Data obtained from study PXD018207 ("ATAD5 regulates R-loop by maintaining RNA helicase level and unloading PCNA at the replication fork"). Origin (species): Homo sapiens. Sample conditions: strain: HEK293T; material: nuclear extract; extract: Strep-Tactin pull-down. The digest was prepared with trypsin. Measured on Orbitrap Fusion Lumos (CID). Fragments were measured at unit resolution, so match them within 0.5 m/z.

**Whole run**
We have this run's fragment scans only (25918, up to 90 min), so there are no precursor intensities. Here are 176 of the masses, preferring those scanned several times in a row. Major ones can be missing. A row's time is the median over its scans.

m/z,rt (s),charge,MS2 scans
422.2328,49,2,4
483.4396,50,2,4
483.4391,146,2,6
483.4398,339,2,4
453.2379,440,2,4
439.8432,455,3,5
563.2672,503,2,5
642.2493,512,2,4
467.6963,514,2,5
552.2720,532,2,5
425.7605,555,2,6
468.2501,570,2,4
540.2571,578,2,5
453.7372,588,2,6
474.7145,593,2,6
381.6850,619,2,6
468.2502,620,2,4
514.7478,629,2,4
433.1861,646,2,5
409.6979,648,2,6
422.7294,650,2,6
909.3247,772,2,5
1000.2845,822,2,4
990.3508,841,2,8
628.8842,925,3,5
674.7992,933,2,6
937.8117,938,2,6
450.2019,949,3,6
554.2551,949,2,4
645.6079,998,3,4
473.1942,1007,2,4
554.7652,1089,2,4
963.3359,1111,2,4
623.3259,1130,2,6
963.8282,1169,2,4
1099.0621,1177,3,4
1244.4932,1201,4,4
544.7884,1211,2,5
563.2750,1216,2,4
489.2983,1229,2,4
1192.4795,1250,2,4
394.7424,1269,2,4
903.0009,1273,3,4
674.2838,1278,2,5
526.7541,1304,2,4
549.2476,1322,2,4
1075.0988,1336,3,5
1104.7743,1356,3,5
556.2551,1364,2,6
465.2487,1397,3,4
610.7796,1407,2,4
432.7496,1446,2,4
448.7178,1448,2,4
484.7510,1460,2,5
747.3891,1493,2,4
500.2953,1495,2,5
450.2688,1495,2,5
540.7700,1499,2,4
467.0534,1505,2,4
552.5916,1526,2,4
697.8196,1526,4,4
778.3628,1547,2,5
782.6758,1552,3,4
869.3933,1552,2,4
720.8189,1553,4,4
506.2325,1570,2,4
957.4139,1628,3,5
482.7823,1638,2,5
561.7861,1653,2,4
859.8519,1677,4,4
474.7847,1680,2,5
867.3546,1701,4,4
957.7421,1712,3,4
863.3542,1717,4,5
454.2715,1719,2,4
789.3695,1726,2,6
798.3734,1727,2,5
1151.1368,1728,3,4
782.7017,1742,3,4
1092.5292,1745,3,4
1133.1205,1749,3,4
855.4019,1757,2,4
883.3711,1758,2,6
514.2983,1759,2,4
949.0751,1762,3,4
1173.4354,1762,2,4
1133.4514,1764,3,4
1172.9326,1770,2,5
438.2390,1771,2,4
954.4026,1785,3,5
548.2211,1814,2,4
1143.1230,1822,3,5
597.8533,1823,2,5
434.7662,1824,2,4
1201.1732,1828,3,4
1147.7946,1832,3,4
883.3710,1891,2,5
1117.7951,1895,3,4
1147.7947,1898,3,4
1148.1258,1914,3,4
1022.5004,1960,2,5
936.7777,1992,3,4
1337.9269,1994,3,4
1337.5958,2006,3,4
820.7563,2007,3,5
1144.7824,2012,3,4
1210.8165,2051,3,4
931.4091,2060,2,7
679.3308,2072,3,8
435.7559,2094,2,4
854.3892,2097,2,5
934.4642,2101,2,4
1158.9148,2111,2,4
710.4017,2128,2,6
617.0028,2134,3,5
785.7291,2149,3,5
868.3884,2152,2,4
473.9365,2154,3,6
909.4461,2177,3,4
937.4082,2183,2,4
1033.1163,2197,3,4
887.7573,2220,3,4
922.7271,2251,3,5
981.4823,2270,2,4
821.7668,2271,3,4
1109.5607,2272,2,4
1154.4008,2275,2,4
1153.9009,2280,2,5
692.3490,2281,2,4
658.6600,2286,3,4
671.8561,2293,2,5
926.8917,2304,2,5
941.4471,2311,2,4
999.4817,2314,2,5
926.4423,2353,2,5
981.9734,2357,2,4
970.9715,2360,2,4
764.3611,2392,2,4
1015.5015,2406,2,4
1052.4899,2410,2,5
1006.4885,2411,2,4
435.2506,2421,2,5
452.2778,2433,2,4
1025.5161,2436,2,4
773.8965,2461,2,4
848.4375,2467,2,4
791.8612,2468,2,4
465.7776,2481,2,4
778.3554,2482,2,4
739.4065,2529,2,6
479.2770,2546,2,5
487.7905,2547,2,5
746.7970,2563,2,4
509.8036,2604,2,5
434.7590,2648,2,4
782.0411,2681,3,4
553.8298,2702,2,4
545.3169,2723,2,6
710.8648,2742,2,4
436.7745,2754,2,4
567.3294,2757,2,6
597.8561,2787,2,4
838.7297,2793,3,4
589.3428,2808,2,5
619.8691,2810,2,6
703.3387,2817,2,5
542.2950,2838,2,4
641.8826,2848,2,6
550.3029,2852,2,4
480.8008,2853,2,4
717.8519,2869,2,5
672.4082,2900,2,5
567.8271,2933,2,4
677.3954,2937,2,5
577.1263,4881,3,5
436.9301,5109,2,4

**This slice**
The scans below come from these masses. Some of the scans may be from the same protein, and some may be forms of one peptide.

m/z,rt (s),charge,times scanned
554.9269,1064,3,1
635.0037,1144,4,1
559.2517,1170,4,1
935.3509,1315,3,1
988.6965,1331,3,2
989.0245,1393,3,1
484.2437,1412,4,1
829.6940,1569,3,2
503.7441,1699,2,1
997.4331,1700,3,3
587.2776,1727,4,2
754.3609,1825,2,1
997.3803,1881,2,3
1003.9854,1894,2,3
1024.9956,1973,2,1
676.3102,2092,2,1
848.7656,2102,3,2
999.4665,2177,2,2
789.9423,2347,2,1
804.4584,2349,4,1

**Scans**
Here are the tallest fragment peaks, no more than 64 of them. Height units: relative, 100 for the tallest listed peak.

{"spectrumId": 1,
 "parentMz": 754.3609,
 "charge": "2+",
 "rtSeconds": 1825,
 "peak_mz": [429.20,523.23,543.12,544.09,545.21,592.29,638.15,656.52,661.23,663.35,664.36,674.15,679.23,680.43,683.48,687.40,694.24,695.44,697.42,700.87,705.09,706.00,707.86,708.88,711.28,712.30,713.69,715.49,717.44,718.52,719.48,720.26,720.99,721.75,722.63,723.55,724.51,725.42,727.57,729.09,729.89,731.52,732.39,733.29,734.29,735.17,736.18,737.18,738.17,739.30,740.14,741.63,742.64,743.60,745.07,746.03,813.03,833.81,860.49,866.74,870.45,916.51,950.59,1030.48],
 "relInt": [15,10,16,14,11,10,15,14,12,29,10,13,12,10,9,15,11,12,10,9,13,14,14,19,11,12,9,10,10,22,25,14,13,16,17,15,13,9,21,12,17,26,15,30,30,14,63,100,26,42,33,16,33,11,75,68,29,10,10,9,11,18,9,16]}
Peptide: REEILAGFPC(cam)C(cam)R
Estimated confidence: fairly confident, 90%
Peaks accounted for: 592.29 [y4] | 739.30 [y5] | 712.30 [b6] | 916.51 [b8] | 745.07 [precursor-18(2+)]

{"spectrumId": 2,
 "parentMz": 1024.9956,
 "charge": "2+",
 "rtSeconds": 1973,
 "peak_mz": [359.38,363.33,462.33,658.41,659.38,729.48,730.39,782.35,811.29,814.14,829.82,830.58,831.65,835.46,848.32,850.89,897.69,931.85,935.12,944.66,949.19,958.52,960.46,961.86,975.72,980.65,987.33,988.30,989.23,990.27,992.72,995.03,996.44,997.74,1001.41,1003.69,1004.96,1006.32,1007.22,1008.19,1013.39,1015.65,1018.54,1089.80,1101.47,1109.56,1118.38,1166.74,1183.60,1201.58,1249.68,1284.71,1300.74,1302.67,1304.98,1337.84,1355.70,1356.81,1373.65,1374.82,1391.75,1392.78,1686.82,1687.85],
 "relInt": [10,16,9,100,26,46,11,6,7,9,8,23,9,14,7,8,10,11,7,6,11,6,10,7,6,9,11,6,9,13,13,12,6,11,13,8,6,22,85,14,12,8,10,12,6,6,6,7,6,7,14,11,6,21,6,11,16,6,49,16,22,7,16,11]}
Peptide: (ac)-GGVVC(cam)GDLC(cam)ASTTAPVVSTR
Estimated confidence: leaning, 75%
Peaks accounted for: 363.33 [y3] | 462.33 [y4] | 658.41 [y6] | 729.48 [y7] | 830.58 [y8] | 931.85 [y9] | 1018.54 [y10] | 1089.80 [y11] | 1249.68 [y12] | 848.32 [y16(2+)] | 897.69 [y17(2+)] | 975.72 [y19(2+)] | 960.46 [b9] | 1118.38 [b11] | 1391.75 [b14] | 1686.82 [b17] | 782.35 [b8-18] | 1013.39 [b10-18] | 1201.58 [b12-18] | 1302.67 [b13-18] | 1373.65 [b14-18] | 730.39 [y7 iso1] | 831.65 [y8 iso1] | 1374.82 [b14-18 iso1] | 1392.78 [b14 iso1] | 1687.85 [b17 iso1]

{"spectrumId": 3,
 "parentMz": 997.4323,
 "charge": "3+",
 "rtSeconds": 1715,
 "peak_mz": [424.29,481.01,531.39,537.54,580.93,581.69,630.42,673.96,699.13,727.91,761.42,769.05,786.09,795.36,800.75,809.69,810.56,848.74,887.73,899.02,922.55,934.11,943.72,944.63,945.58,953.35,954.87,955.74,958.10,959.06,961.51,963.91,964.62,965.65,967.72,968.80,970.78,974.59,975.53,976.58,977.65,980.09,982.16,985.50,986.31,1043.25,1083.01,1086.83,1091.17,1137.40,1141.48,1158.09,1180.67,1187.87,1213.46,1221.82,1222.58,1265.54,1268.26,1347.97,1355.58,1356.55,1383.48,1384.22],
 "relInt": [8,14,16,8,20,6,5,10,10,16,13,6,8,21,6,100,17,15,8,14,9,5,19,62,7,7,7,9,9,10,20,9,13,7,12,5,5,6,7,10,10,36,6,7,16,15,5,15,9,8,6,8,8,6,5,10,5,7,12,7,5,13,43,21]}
Peptide: QPAC(cam)C(cam)TTSC(triox)C(cam)RPSSSVSLLC(cam)RPVC(cam)R
Estimated confidence: fairly confident, 90%
Peaks accounted for: 531.39 [y4] | 424.29 [y6(2+)] | 481.01 [y7(2+)] | 537.54 [y8(2+)] | 580.93 [y9(2+)] | 630.42 [y10(2+)] | 673.96 [y11(2+)] | 809.69 [y14(2+)] | 887.73 [y15(2+)] | 967.72 [y16(2+)] | 1043.25 [y17(2+)] | 1086.83 [y18(2+)] | 1137.40 [y19(2+)] | 1187.87 [y20(2+)] | 899.02 [y22(3+)] | 1383.48 [y23(2+)] | 922.55 [y23(3+)] | 954.87 [y24(3+)] | 1355.58 [b11-18]

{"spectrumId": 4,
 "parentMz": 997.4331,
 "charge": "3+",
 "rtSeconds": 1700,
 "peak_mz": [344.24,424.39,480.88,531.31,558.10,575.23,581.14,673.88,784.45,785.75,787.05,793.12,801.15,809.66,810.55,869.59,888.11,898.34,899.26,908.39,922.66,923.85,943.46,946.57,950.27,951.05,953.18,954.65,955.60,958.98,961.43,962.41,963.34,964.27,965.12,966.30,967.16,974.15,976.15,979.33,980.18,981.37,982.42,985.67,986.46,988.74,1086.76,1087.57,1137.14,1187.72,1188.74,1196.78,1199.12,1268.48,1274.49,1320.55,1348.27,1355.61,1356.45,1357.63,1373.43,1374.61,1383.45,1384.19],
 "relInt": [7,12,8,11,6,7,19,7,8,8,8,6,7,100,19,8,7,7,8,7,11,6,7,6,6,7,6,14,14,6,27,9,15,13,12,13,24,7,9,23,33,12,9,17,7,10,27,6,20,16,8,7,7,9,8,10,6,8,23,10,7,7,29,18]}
The same precursor as scan 3 and at about the same time. The peaks in common include scan 3's y9(2+), y11(2+), y14(2+), y18(2+), y19(2+), y20(2+), y23(2+) and y23(3+).
Peptide: QPAC(cam)C(cam)TTSC(triox)C(cam)RPSSSVSLLC(cam)RPVC(cam)R
Estimated confidence: fairly confident, 85%
Peaks accounted for: 531.31 [y4] | 344.24 [y5(2+)] | 424.39 [y6(2+)] | 480.88 [y7(2+)] | 581.14 [y9(2+)] | 673.88 [y11(2+)] | 809.66 [y14(2+)] | 1086.76 [y18(2+)] | 1137.14 [y19(2+)] | 1187.72 [y20(2+)] | 1383.45 [y23(2+)] | 922.66 [y23(3+)] | 1373.43 [b11] | 943.46 [y7-17] | 1356.45 [b11-17] | 1357.63 [b11-17 iso1]

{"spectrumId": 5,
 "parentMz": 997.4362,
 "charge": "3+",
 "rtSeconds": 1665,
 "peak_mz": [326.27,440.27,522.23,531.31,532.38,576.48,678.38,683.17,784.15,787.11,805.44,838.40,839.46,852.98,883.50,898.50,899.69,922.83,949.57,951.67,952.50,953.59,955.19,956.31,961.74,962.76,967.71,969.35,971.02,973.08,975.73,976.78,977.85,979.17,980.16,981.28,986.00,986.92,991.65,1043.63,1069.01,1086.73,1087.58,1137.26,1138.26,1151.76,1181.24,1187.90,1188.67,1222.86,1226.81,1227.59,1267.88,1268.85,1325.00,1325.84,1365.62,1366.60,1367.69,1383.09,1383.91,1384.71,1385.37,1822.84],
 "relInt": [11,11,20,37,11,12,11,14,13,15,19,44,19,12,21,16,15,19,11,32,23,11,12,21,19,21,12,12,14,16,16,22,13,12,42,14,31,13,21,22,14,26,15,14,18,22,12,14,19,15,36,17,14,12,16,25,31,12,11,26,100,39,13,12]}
The same precursor as scan 4. A modification may sit on another residue here, which would move the fragments between the two sites. The peaks in common include scan 4's y4, y18(2+), y19(2+), y20(2+) and y23(3+).
Peptide: QPAC(cam)C(cam)TTSC(cam)C(cam)RPSSSVSLLC(triox)RPVC(cam)R
Estimated confidence: fairly confident, 85%
Peaks accounted for: 531.31 [y4] | 838.40 [y6] | 951.67 [y7] | 1151.76 [y9] | 576.48 [y9(2+)] | 1086.73 [y18(2+)] | 1137.26 [y19(2+)] | 1187.90 [y20(2+)] | 1267.88 [y21(2+)] | 922.83 [y23(3+)] | 1226.81 [b10] | 784.15 [b13(2+)] | 440.27 [b4-17] | 1365.62 [b11-17] | 955.19 [b17-18(2+) or y24(3+)] | 991.65 [precursor-18(3+)] | 532.38 [y4 iso1] | 839.46 [y6 iso1] | 952.50 [y7 iso1] | 1366.60 [b11-17 iso1]

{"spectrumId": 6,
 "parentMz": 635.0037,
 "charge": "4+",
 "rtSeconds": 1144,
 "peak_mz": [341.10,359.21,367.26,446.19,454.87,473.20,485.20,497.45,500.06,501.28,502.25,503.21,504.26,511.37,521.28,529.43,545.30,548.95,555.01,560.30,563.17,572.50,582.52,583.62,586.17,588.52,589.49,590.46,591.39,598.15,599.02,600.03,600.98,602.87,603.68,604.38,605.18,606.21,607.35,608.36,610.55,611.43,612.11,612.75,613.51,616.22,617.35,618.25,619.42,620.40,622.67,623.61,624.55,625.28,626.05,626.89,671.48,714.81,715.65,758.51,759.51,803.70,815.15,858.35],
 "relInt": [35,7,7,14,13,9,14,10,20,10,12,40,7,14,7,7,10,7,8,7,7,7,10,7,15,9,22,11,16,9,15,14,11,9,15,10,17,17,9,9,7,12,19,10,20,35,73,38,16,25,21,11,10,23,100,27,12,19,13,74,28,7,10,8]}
Peptide: unassigned

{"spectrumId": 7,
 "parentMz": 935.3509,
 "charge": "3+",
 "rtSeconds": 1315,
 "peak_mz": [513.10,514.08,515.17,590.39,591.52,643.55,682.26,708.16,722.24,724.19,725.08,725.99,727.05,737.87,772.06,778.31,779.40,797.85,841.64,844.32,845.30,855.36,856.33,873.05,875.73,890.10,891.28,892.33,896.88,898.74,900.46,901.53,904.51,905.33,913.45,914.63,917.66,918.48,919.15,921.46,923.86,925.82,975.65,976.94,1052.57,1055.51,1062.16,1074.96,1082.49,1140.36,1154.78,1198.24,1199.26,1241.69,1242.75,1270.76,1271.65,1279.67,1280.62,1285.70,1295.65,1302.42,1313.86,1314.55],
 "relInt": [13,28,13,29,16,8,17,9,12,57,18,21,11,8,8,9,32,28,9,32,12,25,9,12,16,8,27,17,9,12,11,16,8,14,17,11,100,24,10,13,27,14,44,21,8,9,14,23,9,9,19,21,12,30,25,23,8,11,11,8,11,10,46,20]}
Peptide: TTC(cam)YRPSC(cam)C(cam)VSTC(cam)C(cam)RPTC(cam)SSGSC(cam)
Estimated confidence: confident, 99%
Peaks accounted for: 855.36 [y8] | 890.10 [y15(2+)] | 1062.16 [y18(2+)] | 1140.36 [y19(2+)] | 682.26 [b5] | 779.40 [b6] | 1285.70 [b10] | 643.55 [b10(2+)] | 975.65 [b15(2+)] | 1154.78 [b18(2+)] | 1198.24 [b19(2+)] | 1241.69 [b20(2+)] | 1313.86 [b22(2+)] | 856.33 [y8 iso1]

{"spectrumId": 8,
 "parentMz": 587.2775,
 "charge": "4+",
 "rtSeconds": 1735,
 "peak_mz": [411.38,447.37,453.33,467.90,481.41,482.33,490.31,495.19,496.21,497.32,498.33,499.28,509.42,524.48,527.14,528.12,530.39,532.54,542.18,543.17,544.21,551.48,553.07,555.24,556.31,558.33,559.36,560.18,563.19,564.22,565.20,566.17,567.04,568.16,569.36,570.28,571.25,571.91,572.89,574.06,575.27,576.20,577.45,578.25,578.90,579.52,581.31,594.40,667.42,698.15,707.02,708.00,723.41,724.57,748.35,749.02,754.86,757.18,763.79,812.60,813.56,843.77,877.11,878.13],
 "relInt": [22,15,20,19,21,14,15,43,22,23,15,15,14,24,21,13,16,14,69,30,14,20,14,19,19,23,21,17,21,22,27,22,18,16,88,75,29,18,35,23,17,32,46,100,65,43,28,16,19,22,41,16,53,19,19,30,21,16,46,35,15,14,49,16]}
Peptide: AKQDM(ox)AC(cam)LIREYQEVM(ox)NSK
Estimated confidence: confident, 98%
Peaks accounted for: 495.19 [y4] | 594.40 [y5] | 723.41 [y6] | 707.02 [y11(2+)] | 763.79 [y12(2+)] | 411.38 [b7(2+)] | 467.90 [b8(2+)] | 524.48 [b9(2+)] | 748.35 [b12(2+)] | 812.60 [b13(2+)] | 542.18 [b13(3+)] | 877.11 [b14(2+)] | 724.57 [y6 iso1]

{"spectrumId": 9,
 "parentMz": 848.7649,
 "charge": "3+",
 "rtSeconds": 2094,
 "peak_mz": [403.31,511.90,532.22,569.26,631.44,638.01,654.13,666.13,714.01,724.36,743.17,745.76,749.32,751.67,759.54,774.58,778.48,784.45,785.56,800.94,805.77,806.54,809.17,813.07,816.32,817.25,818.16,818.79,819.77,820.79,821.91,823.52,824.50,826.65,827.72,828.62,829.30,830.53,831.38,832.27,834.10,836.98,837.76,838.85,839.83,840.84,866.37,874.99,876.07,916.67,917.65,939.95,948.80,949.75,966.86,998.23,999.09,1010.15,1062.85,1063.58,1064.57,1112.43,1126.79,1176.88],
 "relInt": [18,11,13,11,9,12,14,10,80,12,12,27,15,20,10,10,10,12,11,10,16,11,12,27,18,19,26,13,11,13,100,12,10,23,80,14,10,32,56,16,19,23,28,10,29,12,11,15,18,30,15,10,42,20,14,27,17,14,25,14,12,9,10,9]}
Peptide: EYQEVM(ox)NSKLGLDIEIATYRR
Estimated confidence: confident, 99%
Peaks accounted for: 654.13 [y11(2+)] | 774.58 [y13(2+)] | 818.16 [y14(2+)] | 948.80 [y16(2+)] | 998.23 [y17(2+)] | 1062.85 [y18(2+)] | 1126.79 [y19(2+)] | 532.22 [b4-18]

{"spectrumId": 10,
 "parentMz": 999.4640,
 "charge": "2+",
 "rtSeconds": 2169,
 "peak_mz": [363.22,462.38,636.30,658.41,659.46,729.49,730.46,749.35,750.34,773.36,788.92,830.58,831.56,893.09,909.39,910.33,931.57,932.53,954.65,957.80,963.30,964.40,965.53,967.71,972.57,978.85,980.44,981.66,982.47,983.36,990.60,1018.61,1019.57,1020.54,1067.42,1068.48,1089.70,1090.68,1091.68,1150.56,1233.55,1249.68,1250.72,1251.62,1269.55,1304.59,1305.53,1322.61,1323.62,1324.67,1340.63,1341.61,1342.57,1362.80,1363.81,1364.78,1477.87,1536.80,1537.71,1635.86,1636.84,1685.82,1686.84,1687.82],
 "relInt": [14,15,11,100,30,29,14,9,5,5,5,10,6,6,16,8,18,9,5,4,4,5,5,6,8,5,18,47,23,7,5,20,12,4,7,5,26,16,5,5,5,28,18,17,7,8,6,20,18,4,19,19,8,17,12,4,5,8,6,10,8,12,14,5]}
Peptide: GGVVC(triox)GDLC(cam)ASTTAPVVSTR
Estimated confidence: fairly confident, 85%
Peaks accounted for: 363.22 [y3] | 462.38 [y4] | 658.41 [y6] | 729.49 [y7] | 830.58 [y8] | 931.57 [y9] | 1018.61 [y10] | 1089.70 [y11] | 1249.68 [y12] | 1362.80 [y13] | 1477.87 [y14] | 1685.82 [y16] | 893.09 [y17(2+)] | 636.30 [b7] | 749.35 [b8] | 909.39 [b9] | 980.44 [b10] | 1067.42 [b11] | 1269.55 [b13] | 1340.63 [b14] | 1536.80 [b16] | 1635.86 [b17] | 1150.56 [b12-18] | 1322.61 [b14-18] | 990.60 [precursor-18(2+)] | 659.46 [y6 iso1] | 730.46 [y7 iso1] | 750.34 [b8 iso1] | 831.56 [y8 iso1] | 910.33 [b9 iso1] | 932.53 [y9 iso1] | 1019.57 [y10 iso1] | 1068.48 [b11 iso1] | 1090.68 [y11 iso1] | 1250.72 [y12 iso1] | 1323.62 [b14-18 iso1] | 1341.61 [b14 iso1] | 1363.81 [y13 iso1] | 1537.71 [b16 iso1] | 1636.84 [b17 iso1] | 1686.84 [y16 iso1]

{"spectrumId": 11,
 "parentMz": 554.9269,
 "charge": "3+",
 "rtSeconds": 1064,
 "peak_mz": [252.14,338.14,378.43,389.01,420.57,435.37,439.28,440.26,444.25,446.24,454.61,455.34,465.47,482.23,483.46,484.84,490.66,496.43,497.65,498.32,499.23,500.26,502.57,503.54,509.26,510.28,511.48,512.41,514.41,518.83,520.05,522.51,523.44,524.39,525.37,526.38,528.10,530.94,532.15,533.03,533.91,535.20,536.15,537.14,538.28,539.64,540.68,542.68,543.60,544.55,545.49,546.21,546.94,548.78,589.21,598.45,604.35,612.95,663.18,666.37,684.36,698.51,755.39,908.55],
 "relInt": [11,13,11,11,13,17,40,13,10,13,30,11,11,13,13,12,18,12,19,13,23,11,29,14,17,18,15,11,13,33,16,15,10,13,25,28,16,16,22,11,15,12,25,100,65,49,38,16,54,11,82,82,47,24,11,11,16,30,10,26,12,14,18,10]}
Peptide: IHSDC(cam)AANQQVTYR
Estimated confidence: confident, 99%
Peaks accounted for: 439.28 [y3] | 538.28 [y4] | 666.37 [y5] | 908.55 [y7] | 684.36 [b6] | 755.39 [b7] | 378.43 [b7(2+)] | 435.37 [b8(2+)] | 499.23 [b9(2+)] | 612.95 [b11(2+)] | 338.14 [y2 or b3] | 440.26 [y3 iso1]

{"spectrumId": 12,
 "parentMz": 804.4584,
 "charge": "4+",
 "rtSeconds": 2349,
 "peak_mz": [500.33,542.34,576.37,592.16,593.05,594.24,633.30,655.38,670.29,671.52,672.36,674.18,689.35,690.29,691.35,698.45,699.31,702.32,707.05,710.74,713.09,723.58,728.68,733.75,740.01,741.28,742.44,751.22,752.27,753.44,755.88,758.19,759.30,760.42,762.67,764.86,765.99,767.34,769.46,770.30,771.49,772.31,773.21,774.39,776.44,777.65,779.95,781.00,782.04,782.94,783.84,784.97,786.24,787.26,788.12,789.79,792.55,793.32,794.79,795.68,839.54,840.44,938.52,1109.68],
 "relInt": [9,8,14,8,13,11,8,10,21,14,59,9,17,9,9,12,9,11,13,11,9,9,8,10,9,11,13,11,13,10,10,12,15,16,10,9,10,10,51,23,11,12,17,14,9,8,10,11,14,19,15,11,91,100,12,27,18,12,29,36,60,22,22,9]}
Peptide: no reliable match

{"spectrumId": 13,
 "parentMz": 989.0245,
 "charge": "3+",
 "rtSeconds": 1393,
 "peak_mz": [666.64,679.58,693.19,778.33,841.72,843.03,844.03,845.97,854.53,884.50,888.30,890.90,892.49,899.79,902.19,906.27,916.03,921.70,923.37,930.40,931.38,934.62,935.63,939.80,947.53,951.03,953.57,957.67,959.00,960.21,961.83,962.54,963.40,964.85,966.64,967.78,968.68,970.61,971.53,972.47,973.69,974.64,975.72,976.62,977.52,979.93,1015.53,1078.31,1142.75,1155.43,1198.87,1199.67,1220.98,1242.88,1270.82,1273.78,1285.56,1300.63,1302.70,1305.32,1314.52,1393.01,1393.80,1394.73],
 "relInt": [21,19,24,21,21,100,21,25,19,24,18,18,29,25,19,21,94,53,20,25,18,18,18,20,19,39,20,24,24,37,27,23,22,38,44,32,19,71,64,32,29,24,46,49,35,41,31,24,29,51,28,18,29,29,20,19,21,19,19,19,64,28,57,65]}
Peptide: TTC(cam)YRPSC(cam)C(cam)VSTC(cam)C(cam)R(cit)PTC(cam)SSGSC(cam)C(cam)
Estimated confidence: doubtful, 35%
Peaks accounted for: 1015.53 [y9] | 970.61 [y16(2+)] | 1142.75 [y19(2+)] | 921.70 [y22(3+)] | 1285.56 [b10] | 975.72 [b15(2+)] | 1270.82 [b21(2+)] | 1393.80 [b23(2+)] | 1155.43 [b18(2+) or y10-17]

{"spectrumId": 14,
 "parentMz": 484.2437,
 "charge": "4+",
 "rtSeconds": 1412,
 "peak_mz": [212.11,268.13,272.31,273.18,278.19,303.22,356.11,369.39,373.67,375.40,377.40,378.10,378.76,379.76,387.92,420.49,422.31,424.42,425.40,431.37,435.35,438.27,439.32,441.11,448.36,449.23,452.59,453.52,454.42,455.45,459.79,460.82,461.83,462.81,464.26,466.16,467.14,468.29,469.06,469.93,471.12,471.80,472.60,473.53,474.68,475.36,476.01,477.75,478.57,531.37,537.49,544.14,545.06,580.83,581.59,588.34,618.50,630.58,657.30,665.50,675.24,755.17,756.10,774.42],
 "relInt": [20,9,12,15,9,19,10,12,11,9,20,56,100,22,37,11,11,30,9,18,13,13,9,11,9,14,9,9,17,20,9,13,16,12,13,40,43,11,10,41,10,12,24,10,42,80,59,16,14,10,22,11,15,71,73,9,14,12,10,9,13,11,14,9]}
Against scan 3, the neutral mass is about 1056.33 Da lighter. Recurring here: that scan's y4, y6(2+), y8(2+), y9(2+) and y10(2+).
Peptide: C(cam)RPSSSVSLLC(cam)RPVC(cam)R
Estimated confidence: tentative, 60%
Peaks accounted for: 531.37 [y4] | 424.42 [y6(2+)] | 537.49 [y8(2+)] | 580.83 [y9(2+)] | 630.58 [y10(2+)] | 588.34 [b5] | 675.24 [b6] | 774.42 [b7] | 431.37 [b8(2+)] | 657.30 [b6-18] | 387.92 [b7(2+) or y9(3+)]

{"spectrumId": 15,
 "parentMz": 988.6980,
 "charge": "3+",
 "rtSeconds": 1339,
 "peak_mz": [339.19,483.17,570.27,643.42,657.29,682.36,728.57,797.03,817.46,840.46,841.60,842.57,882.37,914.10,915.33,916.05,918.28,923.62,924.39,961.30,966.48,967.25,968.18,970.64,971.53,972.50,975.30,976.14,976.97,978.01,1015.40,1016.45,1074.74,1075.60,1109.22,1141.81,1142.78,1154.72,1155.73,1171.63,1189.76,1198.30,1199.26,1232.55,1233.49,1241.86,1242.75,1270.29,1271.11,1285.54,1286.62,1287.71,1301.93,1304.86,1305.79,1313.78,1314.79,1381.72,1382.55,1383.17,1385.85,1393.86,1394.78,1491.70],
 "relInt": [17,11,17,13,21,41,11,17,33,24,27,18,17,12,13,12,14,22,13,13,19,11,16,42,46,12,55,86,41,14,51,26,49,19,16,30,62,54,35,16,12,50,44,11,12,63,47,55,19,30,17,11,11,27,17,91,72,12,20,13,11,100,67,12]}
Relative to scan 7, the neutral mass is about 160.04 Da heavier. Recurring here: scan 7's b5, b10, b10(2+), b15(2+), b18(2+), b19(2+), b20(2+) and b22(2+). Moved by the same mass, divided by the ion's charge: scan 7's y8 to 1015.40 (y9 here), y18(2+) to 1141.81 (y19(2+) here).
Peptide: TTC(cam)YRPSC(cam)C(cam)VSTC(cam)C(cam)RPTC(cam)SSGSC(cam)C(cam)
Estimated confidence: confident, 99%
Peaks accounted for: 339.19 [y2] | 483.17 [y4] | 570.27 [y5] | 657.29 [y6] | 918.28 [y8] | 1015.40 [y9] | 1171.63 [y10] | 1491.70 [y12] | 797.03 [y13(2+)] | 840.46 [y14(2+)] | 1141.81 [y19(2+)] | 1301.93 [y21(2+)] | 1381.72 [y22(2+)] | 682.36 [b5] | 1285.54 [b10] | 643.42 [b10(2+)] | 975.30 [b15(2+)] | 1074.74 [b17(2+)] | 1154.72 [b18(2+)] | 1198.30 [b19(2+)] | 1241.86 [b20(2+)] | 1270.29 [b21(2+)] | 1313.78 [b22(2+)] | 1393.86 [b23(2+)] | 728.57 [b12-18(2+)] | 966.48 [b15-18(2+)] | 1232.55 [b20-18(2+)] | 817.46 [b13(2+) or y7] | 1016.45 [y9 iso1] | 1286.62 [b10 iso1]

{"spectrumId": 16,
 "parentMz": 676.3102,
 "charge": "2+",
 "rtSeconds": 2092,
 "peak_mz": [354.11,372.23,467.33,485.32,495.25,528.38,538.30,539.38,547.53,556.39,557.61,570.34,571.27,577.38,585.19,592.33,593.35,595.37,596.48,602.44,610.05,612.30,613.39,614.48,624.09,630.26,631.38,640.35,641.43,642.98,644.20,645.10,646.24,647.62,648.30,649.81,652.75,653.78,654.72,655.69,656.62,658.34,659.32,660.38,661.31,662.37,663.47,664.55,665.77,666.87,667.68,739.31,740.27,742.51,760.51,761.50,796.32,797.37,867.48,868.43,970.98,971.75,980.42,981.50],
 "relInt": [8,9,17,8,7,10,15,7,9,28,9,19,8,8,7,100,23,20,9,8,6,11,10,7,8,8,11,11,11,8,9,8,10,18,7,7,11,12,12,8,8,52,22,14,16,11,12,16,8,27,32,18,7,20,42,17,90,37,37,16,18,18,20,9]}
Relative to scan 1, the neutral mass is about 156.10 Da lighter. Recurring here: scan 1's y4 and y5. Moved by the same mass: that scan's b6 to 556.39 (b5 here), b8 to 760.51 (b7 here).
Peptide: EEILAGFPC(cam)C(cam)R
Estimated confidence: confident, 99%
Peaks accounted for: 495.25 [y3] | 592.33 [y4] | 739.31 [y5] | 796.32 [y6] | 867.48 [y7] | 980.42 [y8] | 547.53 [y9(2+)] | 372.23 [b3] | 485.32 [b4] | 556.39 [b5] | 760.51 [b7] | 467.33 [b4-18] | 595.37 [b6-18] | 742.51 [b7-18] | 667.68 [precursor-18(2+)] | 593.35 [y4 iso1] | 596.48 [b6-18 iso1] | 740.27 [y5 iso1] | 761.50 [b7 iso1] | 797.37 [y6 iso1] | 868.43 [y7 iso1] | 981.50 [y8 iso1]

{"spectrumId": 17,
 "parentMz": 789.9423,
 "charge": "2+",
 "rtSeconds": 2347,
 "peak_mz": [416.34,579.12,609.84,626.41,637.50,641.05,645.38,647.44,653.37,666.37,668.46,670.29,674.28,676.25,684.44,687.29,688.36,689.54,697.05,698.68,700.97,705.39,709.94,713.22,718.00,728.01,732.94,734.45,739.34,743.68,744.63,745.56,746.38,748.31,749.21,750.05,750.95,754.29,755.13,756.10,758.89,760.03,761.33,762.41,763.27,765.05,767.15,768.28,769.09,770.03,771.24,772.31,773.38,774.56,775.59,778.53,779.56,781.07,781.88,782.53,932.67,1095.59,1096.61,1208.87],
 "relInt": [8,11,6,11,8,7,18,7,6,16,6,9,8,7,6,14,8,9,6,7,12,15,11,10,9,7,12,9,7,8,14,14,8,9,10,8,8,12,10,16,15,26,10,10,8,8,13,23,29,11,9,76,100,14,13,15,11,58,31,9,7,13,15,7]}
Peptide: ISGLIYEETR(cit)GVLK
Estimated confidence: doubtful, 35%
Peaks accounted for: 416.34 [y4] | 674.28 [y6] | 932.67 [y8] | 1095.59 [y9] | 647.44 [b6] | 781.07 [precursor-18(2+)]

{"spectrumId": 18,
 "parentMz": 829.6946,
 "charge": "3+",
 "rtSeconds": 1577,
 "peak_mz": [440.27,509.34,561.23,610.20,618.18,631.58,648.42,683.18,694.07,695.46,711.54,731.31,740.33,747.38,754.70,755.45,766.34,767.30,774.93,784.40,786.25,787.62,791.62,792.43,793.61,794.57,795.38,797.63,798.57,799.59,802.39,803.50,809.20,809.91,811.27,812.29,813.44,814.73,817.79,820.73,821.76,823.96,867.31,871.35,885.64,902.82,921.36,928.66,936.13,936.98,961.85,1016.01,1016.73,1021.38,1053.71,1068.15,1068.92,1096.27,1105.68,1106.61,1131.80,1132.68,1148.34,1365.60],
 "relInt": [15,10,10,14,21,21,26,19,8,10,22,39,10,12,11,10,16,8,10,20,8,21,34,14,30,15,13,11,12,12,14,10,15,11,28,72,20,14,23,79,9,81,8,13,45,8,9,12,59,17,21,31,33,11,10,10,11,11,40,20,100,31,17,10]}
Compared with scan 3, the neutral mass is about 503.21 Da lighter. Moved by the same mass, divided by the ion's charge: scan 3's y17(2+) to 791.62 (y13(2+) here), y19(2+) to 885.64 (y15(2+) here), y20(2+) to 936.13 (y16(2+) here), y23(2+) to 1131.80 (y19(2+) here).
Peptide: QPAC(cam)C(cam)TTSC(cam)C(cam)RPSSSVSLLC(cam)R
Estimated confidence: confident, 99%
Peaks accounted for: 561.23 [y4] | 648.42 [y5] | 747.38 [y6] | 921.36 [y8] | 1105.68 [y10] | 631.58 [y11(2+)] | 711.54 [y12(2+)] | 791.62 [y13(2+)] | 885.64 [y15(2+)] | 936.13 [y16(2+)] | 1016.01 [y17(2+)] | 1096.27 [y18(2+)] | 1131.80 [y19(2+)] | 740.33 [b12(2+)] | 774.93 [b13-18(2+)] | 1068.15 [b19-18(2+)] | 731.31 [y18(3+) or b12-18(2+)] | 823.96 [precursor-18(3+)] | 1106.61 [y10 iso1]

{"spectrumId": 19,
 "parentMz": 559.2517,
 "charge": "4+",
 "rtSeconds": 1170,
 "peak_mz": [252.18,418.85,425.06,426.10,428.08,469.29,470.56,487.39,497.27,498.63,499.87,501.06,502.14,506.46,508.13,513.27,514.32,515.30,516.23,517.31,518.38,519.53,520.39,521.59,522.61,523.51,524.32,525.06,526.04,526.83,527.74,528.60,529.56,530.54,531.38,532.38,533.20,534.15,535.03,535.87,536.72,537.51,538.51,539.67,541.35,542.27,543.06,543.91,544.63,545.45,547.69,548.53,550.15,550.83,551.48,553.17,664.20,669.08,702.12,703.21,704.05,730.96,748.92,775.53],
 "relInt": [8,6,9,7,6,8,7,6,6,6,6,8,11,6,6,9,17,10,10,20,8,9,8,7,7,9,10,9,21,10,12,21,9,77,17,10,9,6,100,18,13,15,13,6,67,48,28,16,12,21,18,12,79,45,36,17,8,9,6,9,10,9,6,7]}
Peptide: not identified

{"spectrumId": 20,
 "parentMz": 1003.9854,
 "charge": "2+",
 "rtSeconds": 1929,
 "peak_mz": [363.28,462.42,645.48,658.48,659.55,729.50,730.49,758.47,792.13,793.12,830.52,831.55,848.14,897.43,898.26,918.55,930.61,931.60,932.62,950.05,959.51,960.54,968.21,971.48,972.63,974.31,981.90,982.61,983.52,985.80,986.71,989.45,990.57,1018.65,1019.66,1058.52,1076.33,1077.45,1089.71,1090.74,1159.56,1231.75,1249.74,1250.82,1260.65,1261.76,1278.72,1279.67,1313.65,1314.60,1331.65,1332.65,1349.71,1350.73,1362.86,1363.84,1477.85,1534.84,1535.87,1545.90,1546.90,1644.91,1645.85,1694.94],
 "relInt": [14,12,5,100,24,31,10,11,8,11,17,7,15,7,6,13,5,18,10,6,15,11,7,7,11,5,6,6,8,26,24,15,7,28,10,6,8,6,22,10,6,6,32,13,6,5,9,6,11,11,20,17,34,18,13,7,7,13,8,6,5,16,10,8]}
Relative to scan 10, this peptide measures about 9.04 Da heavier. The peaks in common include that scan's y7, y8, y9, y10, y11, y12, y13 and y14. Shifted by that mass: that scan's b7 to 645.48, b8 to 758.47, b9 to 918.55, b10 to 989.45, b13 to 1278.72.
Peptide: GGVVC(cam)GDLC(cam)ASTTAPVVSTR
Estimated confidence: confident, 99%
Peaks accounted for: 363.28 [y3] | 462.42 [y4] | 658.48 [y6] | 729.50 [y7] | 830.52 [y8] | 931.60 [y9] | 1018.65 [y10] | 1089.71 [y11] | 1249.74 [y12] | 1362.86 [y13] | 1477.85 [y14] | 1534.84 [y15] | 1694.94 [y16] | 848.14 [y16(2+)] | 897.43 [y17(2+)] | 645.48 [b7] | 758.47 [b8] | 918.55 [b9] | 989.45 [b10] | 1278.72 [b13] | 1349.71 [b14] | 1545.90 [b16] | 1644.91 [b17] | 1231.75 [y12-18] | 971.48 [b10-18] | 1058.52 [b11-18] | 1159.56 [b12-18] | 1260.65 [b13-18] | 1331.65 [b14-18] | 659.55 [y6 iso1] | 831.55 [y8 iso1] | 932.62 [y9 iso1] | 990.57 [b10 iso1] | 1019.66 [y10 iso1] | 1090.74 [y11 iso1] | 1250.82 [y12 iso1] | 1261.76 [b13-18 iso1] | 1279.67 [b13 iso1] | 1332.65 [b14-18 iso1] | 1350.73 [b14 iso1] | 1363.84 [y13 iso1] | 1535.87 [y15 iso1] | 1546.90 [b16 iso1] | 1645.85 [b17 iso1]

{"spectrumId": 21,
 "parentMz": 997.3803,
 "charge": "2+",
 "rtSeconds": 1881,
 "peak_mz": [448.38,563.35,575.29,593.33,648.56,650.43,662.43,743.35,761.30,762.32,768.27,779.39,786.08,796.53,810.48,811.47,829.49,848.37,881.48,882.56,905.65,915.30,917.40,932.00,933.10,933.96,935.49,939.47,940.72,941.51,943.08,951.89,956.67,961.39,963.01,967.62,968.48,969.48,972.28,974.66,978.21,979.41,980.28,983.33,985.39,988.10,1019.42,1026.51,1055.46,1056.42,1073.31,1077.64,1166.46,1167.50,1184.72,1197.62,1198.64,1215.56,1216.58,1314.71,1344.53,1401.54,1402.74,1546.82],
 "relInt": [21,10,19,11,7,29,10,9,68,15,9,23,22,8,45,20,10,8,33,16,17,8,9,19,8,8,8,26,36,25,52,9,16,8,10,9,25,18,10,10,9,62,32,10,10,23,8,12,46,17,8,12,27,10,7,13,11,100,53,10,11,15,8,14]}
Peptide: (ac)-AAC(cam)TM(ox)SVC(cam)SSAC(cam)SDSWR
Estimated confidence: confident, 99%
Peaks accounted for: 448.38 [y3] | 563.35 [y4] | 650.43 [y5] | 810.48 [y6] | 881.48 [y7] | 968.48 [y8] | 1055.46 [y9] | 1215.56 [y10] | 1314.71 [y11] | 1401.54 [y12] | 905.65 [y15(2+)] | 940.72 [y16(2+)] | 593.33 [b5] | 779.39 [b7] | 939.47 [b8] | 1026.51 [b9] | 1184.72 [b11] | 1344.53 [b12] | 575.29 [b5-18] | 662.43 [b6-18] | 761.30 [b7-18] | 1166.46 [b11-18] | 762.32 [b7-18 iso1] | 811.47 [y6 iso1] | 882.56 [y7 iso1] | 969.48 [y8 iso1] | 1056.42 [y9 iso1] | 1167.50 [b11-18 iso1] | 1216.58 [y10 iso1]

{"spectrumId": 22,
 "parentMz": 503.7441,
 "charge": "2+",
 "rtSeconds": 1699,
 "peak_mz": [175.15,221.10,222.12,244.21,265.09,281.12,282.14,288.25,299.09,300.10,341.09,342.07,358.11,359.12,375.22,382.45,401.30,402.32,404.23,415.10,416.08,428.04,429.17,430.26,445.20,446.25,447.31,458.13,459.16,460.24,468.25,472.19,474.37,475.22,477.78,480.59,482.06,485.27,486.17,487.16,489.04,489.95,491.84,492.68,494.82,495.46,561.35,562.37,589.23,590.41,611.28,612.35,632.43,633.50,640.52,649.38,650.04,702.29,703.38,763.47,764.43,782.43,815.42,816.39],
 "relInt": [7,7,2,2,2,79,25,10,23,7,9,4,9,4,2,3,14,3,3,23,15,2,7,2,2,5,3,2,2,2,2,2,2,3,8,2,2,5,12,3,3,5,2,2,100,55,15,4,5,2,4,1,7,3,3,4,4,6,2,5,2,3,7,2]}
Peptide: QDMAC(cam)LIR
Estimated confidence: confident, 99%
Peaks accounted for: 175.15 [y1] | 288.25 [y2] | 401.30 [y3] | 561.35 [y4] | 281.12 [y4(2+)] | 632.43 [y5] | 763.47 [y6] | 244.21 [b2] | 446.25 [b4] | 358.11 [b3-17] | 429.17 [b4-17] | 589.23 [b5-17] | 702.29 [b6-17] | 815.42 [b7-17] | 494.82 [precursor-18(2+)] | 402.32 [y3 iso1] | 430.26 [b4-17 iso1] | 562.37 [y4 iso1] | 590.41 [b5-17 iso1] | 633.50 [y5 iso1] | 703.38 [b6-17 iso1] | 764.43 [y6 iso1] | 816.39 [b7-17 iso1]

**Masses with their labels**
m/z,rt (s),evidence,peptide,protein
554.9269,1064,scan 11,IHSDC(cam)AANQQVTYR,"DSG1, a contaminant"
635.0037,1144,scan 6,unassigned,-
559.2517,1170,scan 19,unassigned,-
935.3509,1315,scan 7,TTC(cam)YRPSC(cam)C(cam)VSTC(cam)C(cam)RPTC(cam)SSGSC(cam),"KRTAP4-2 (or a close relative), a contaminant"
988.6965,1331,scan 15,TTC(cam)YRPSC(cam)C(cam)VSTC(cam)C(cam)RPTC(cam)SSGSC(cam)C(cam),"KRTAP4-2 (or a close relative), a contaminant"
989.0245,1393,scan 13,TTC(cam)YRPSC(cam)C(cam)VSTC(cam)C(cam)R(cit)PTC(cam)SSGSC(cam)C(cam) (only a guess),"KRTAP4-2 (or a close relative), a contaminant, if the peptide is right"
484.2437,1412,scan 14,C(cam)RPSSSVSLLC(cam)RPVC(cam)R (uncertain),"KRTAP10-12 (or a close relative), a contaminant, if the peptide is right"
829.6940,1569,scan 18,QPAC(cam)C(cam)TTSC(cam)C(cam)RPSSSVSLLC(cam)R,"KRTAP10-12 (or a close relative), a contaminant"
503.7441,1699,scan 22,QDMAC(cam)LIR,"KRT86 (or a close relative), a contaminant"
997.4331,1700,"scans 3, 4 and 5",QPAC(cam)C(cam)TTSC(triox)C(cam)RPSSSVSLLC(cam)RPVC(cam)R,"KRTAP10-12 (or a close relative), a contaminant"
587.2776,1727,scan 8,AKQDM(ox)AC(cam)LIREYQEVM(ox)NSK,"KRT86 (or a close relative), a contaminant"
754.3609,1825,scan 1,REEILAGFPC(cam)C(cam)R,CALHM4
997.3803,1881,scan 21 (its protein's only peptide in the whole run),(ac)-AAC(cam)TM(ox)SVC(cam)SSAC(cam)SDSWR,"KRTAP10-5 (or a close relative), a contaminant (rests on one peptide)"
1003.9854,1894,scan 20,GGVVC(cam)GDLC(cam)ASTTAPVVSTR,"KRT86 (or a close relative), a contaminant"
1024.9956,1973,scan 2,(ac)-GGVVC(cam)GDLC(cam)ASTTAPVVSTR (uncertain),"KRT86 (or a close relative), a contaminant, if the peptide is right"
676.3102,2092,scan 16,EEILAGFPC(cam)C(cam)R,CALHM4
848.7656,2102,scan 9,EYQEVM(ox)NSKLGLDIEIATYRR,"KRT86 (or a close relative), a contaminant"
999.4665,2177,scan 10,GGVVC(triox)GDLC(cam)ASTTAPVVSTR,"KRT86 (or a close relative), a contaminant"
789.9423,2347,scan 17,ISGLIYEETR(cit)GVLK (only a guess),"H4C1, if the peptide is right"
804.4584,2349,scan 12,unassigned,-

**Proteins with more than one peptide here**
- Scans 1 and 16: 2 peptides of Calcium homeostasis modulator protein 4 (CALHM4, Q5JW98). These scans cover residues 153-164 of its 314 residues.
- Scans 3, 4, 5 and 18: 2 peptides of Keratin-associated protein 10-12 (KRTAP10-12, P60413), a common contaminant. These scans cover residues 180-204 of its 245 residues. Each could also come from a close relative. Scan 14 may belong here too.
- Scans 7 and 15: 2 peptides of Keratin-associated protein 4-2 (KRTAP4-2, Q9BYR5), a common contaminant. These scans cover residues 113-136 of its 136 residues. Scan 13 may belong here too.
- Scans 8, 9, 10, 20 and 22: 4 peptides of Keratin, type II cuticular Hb6 (KRT86, O43790), a common contaminant. These scans cover residues 378-408 and 433-452 of its 486 residues. 3 of the peptides could also come from a close relative. Scan 2 may belong here too.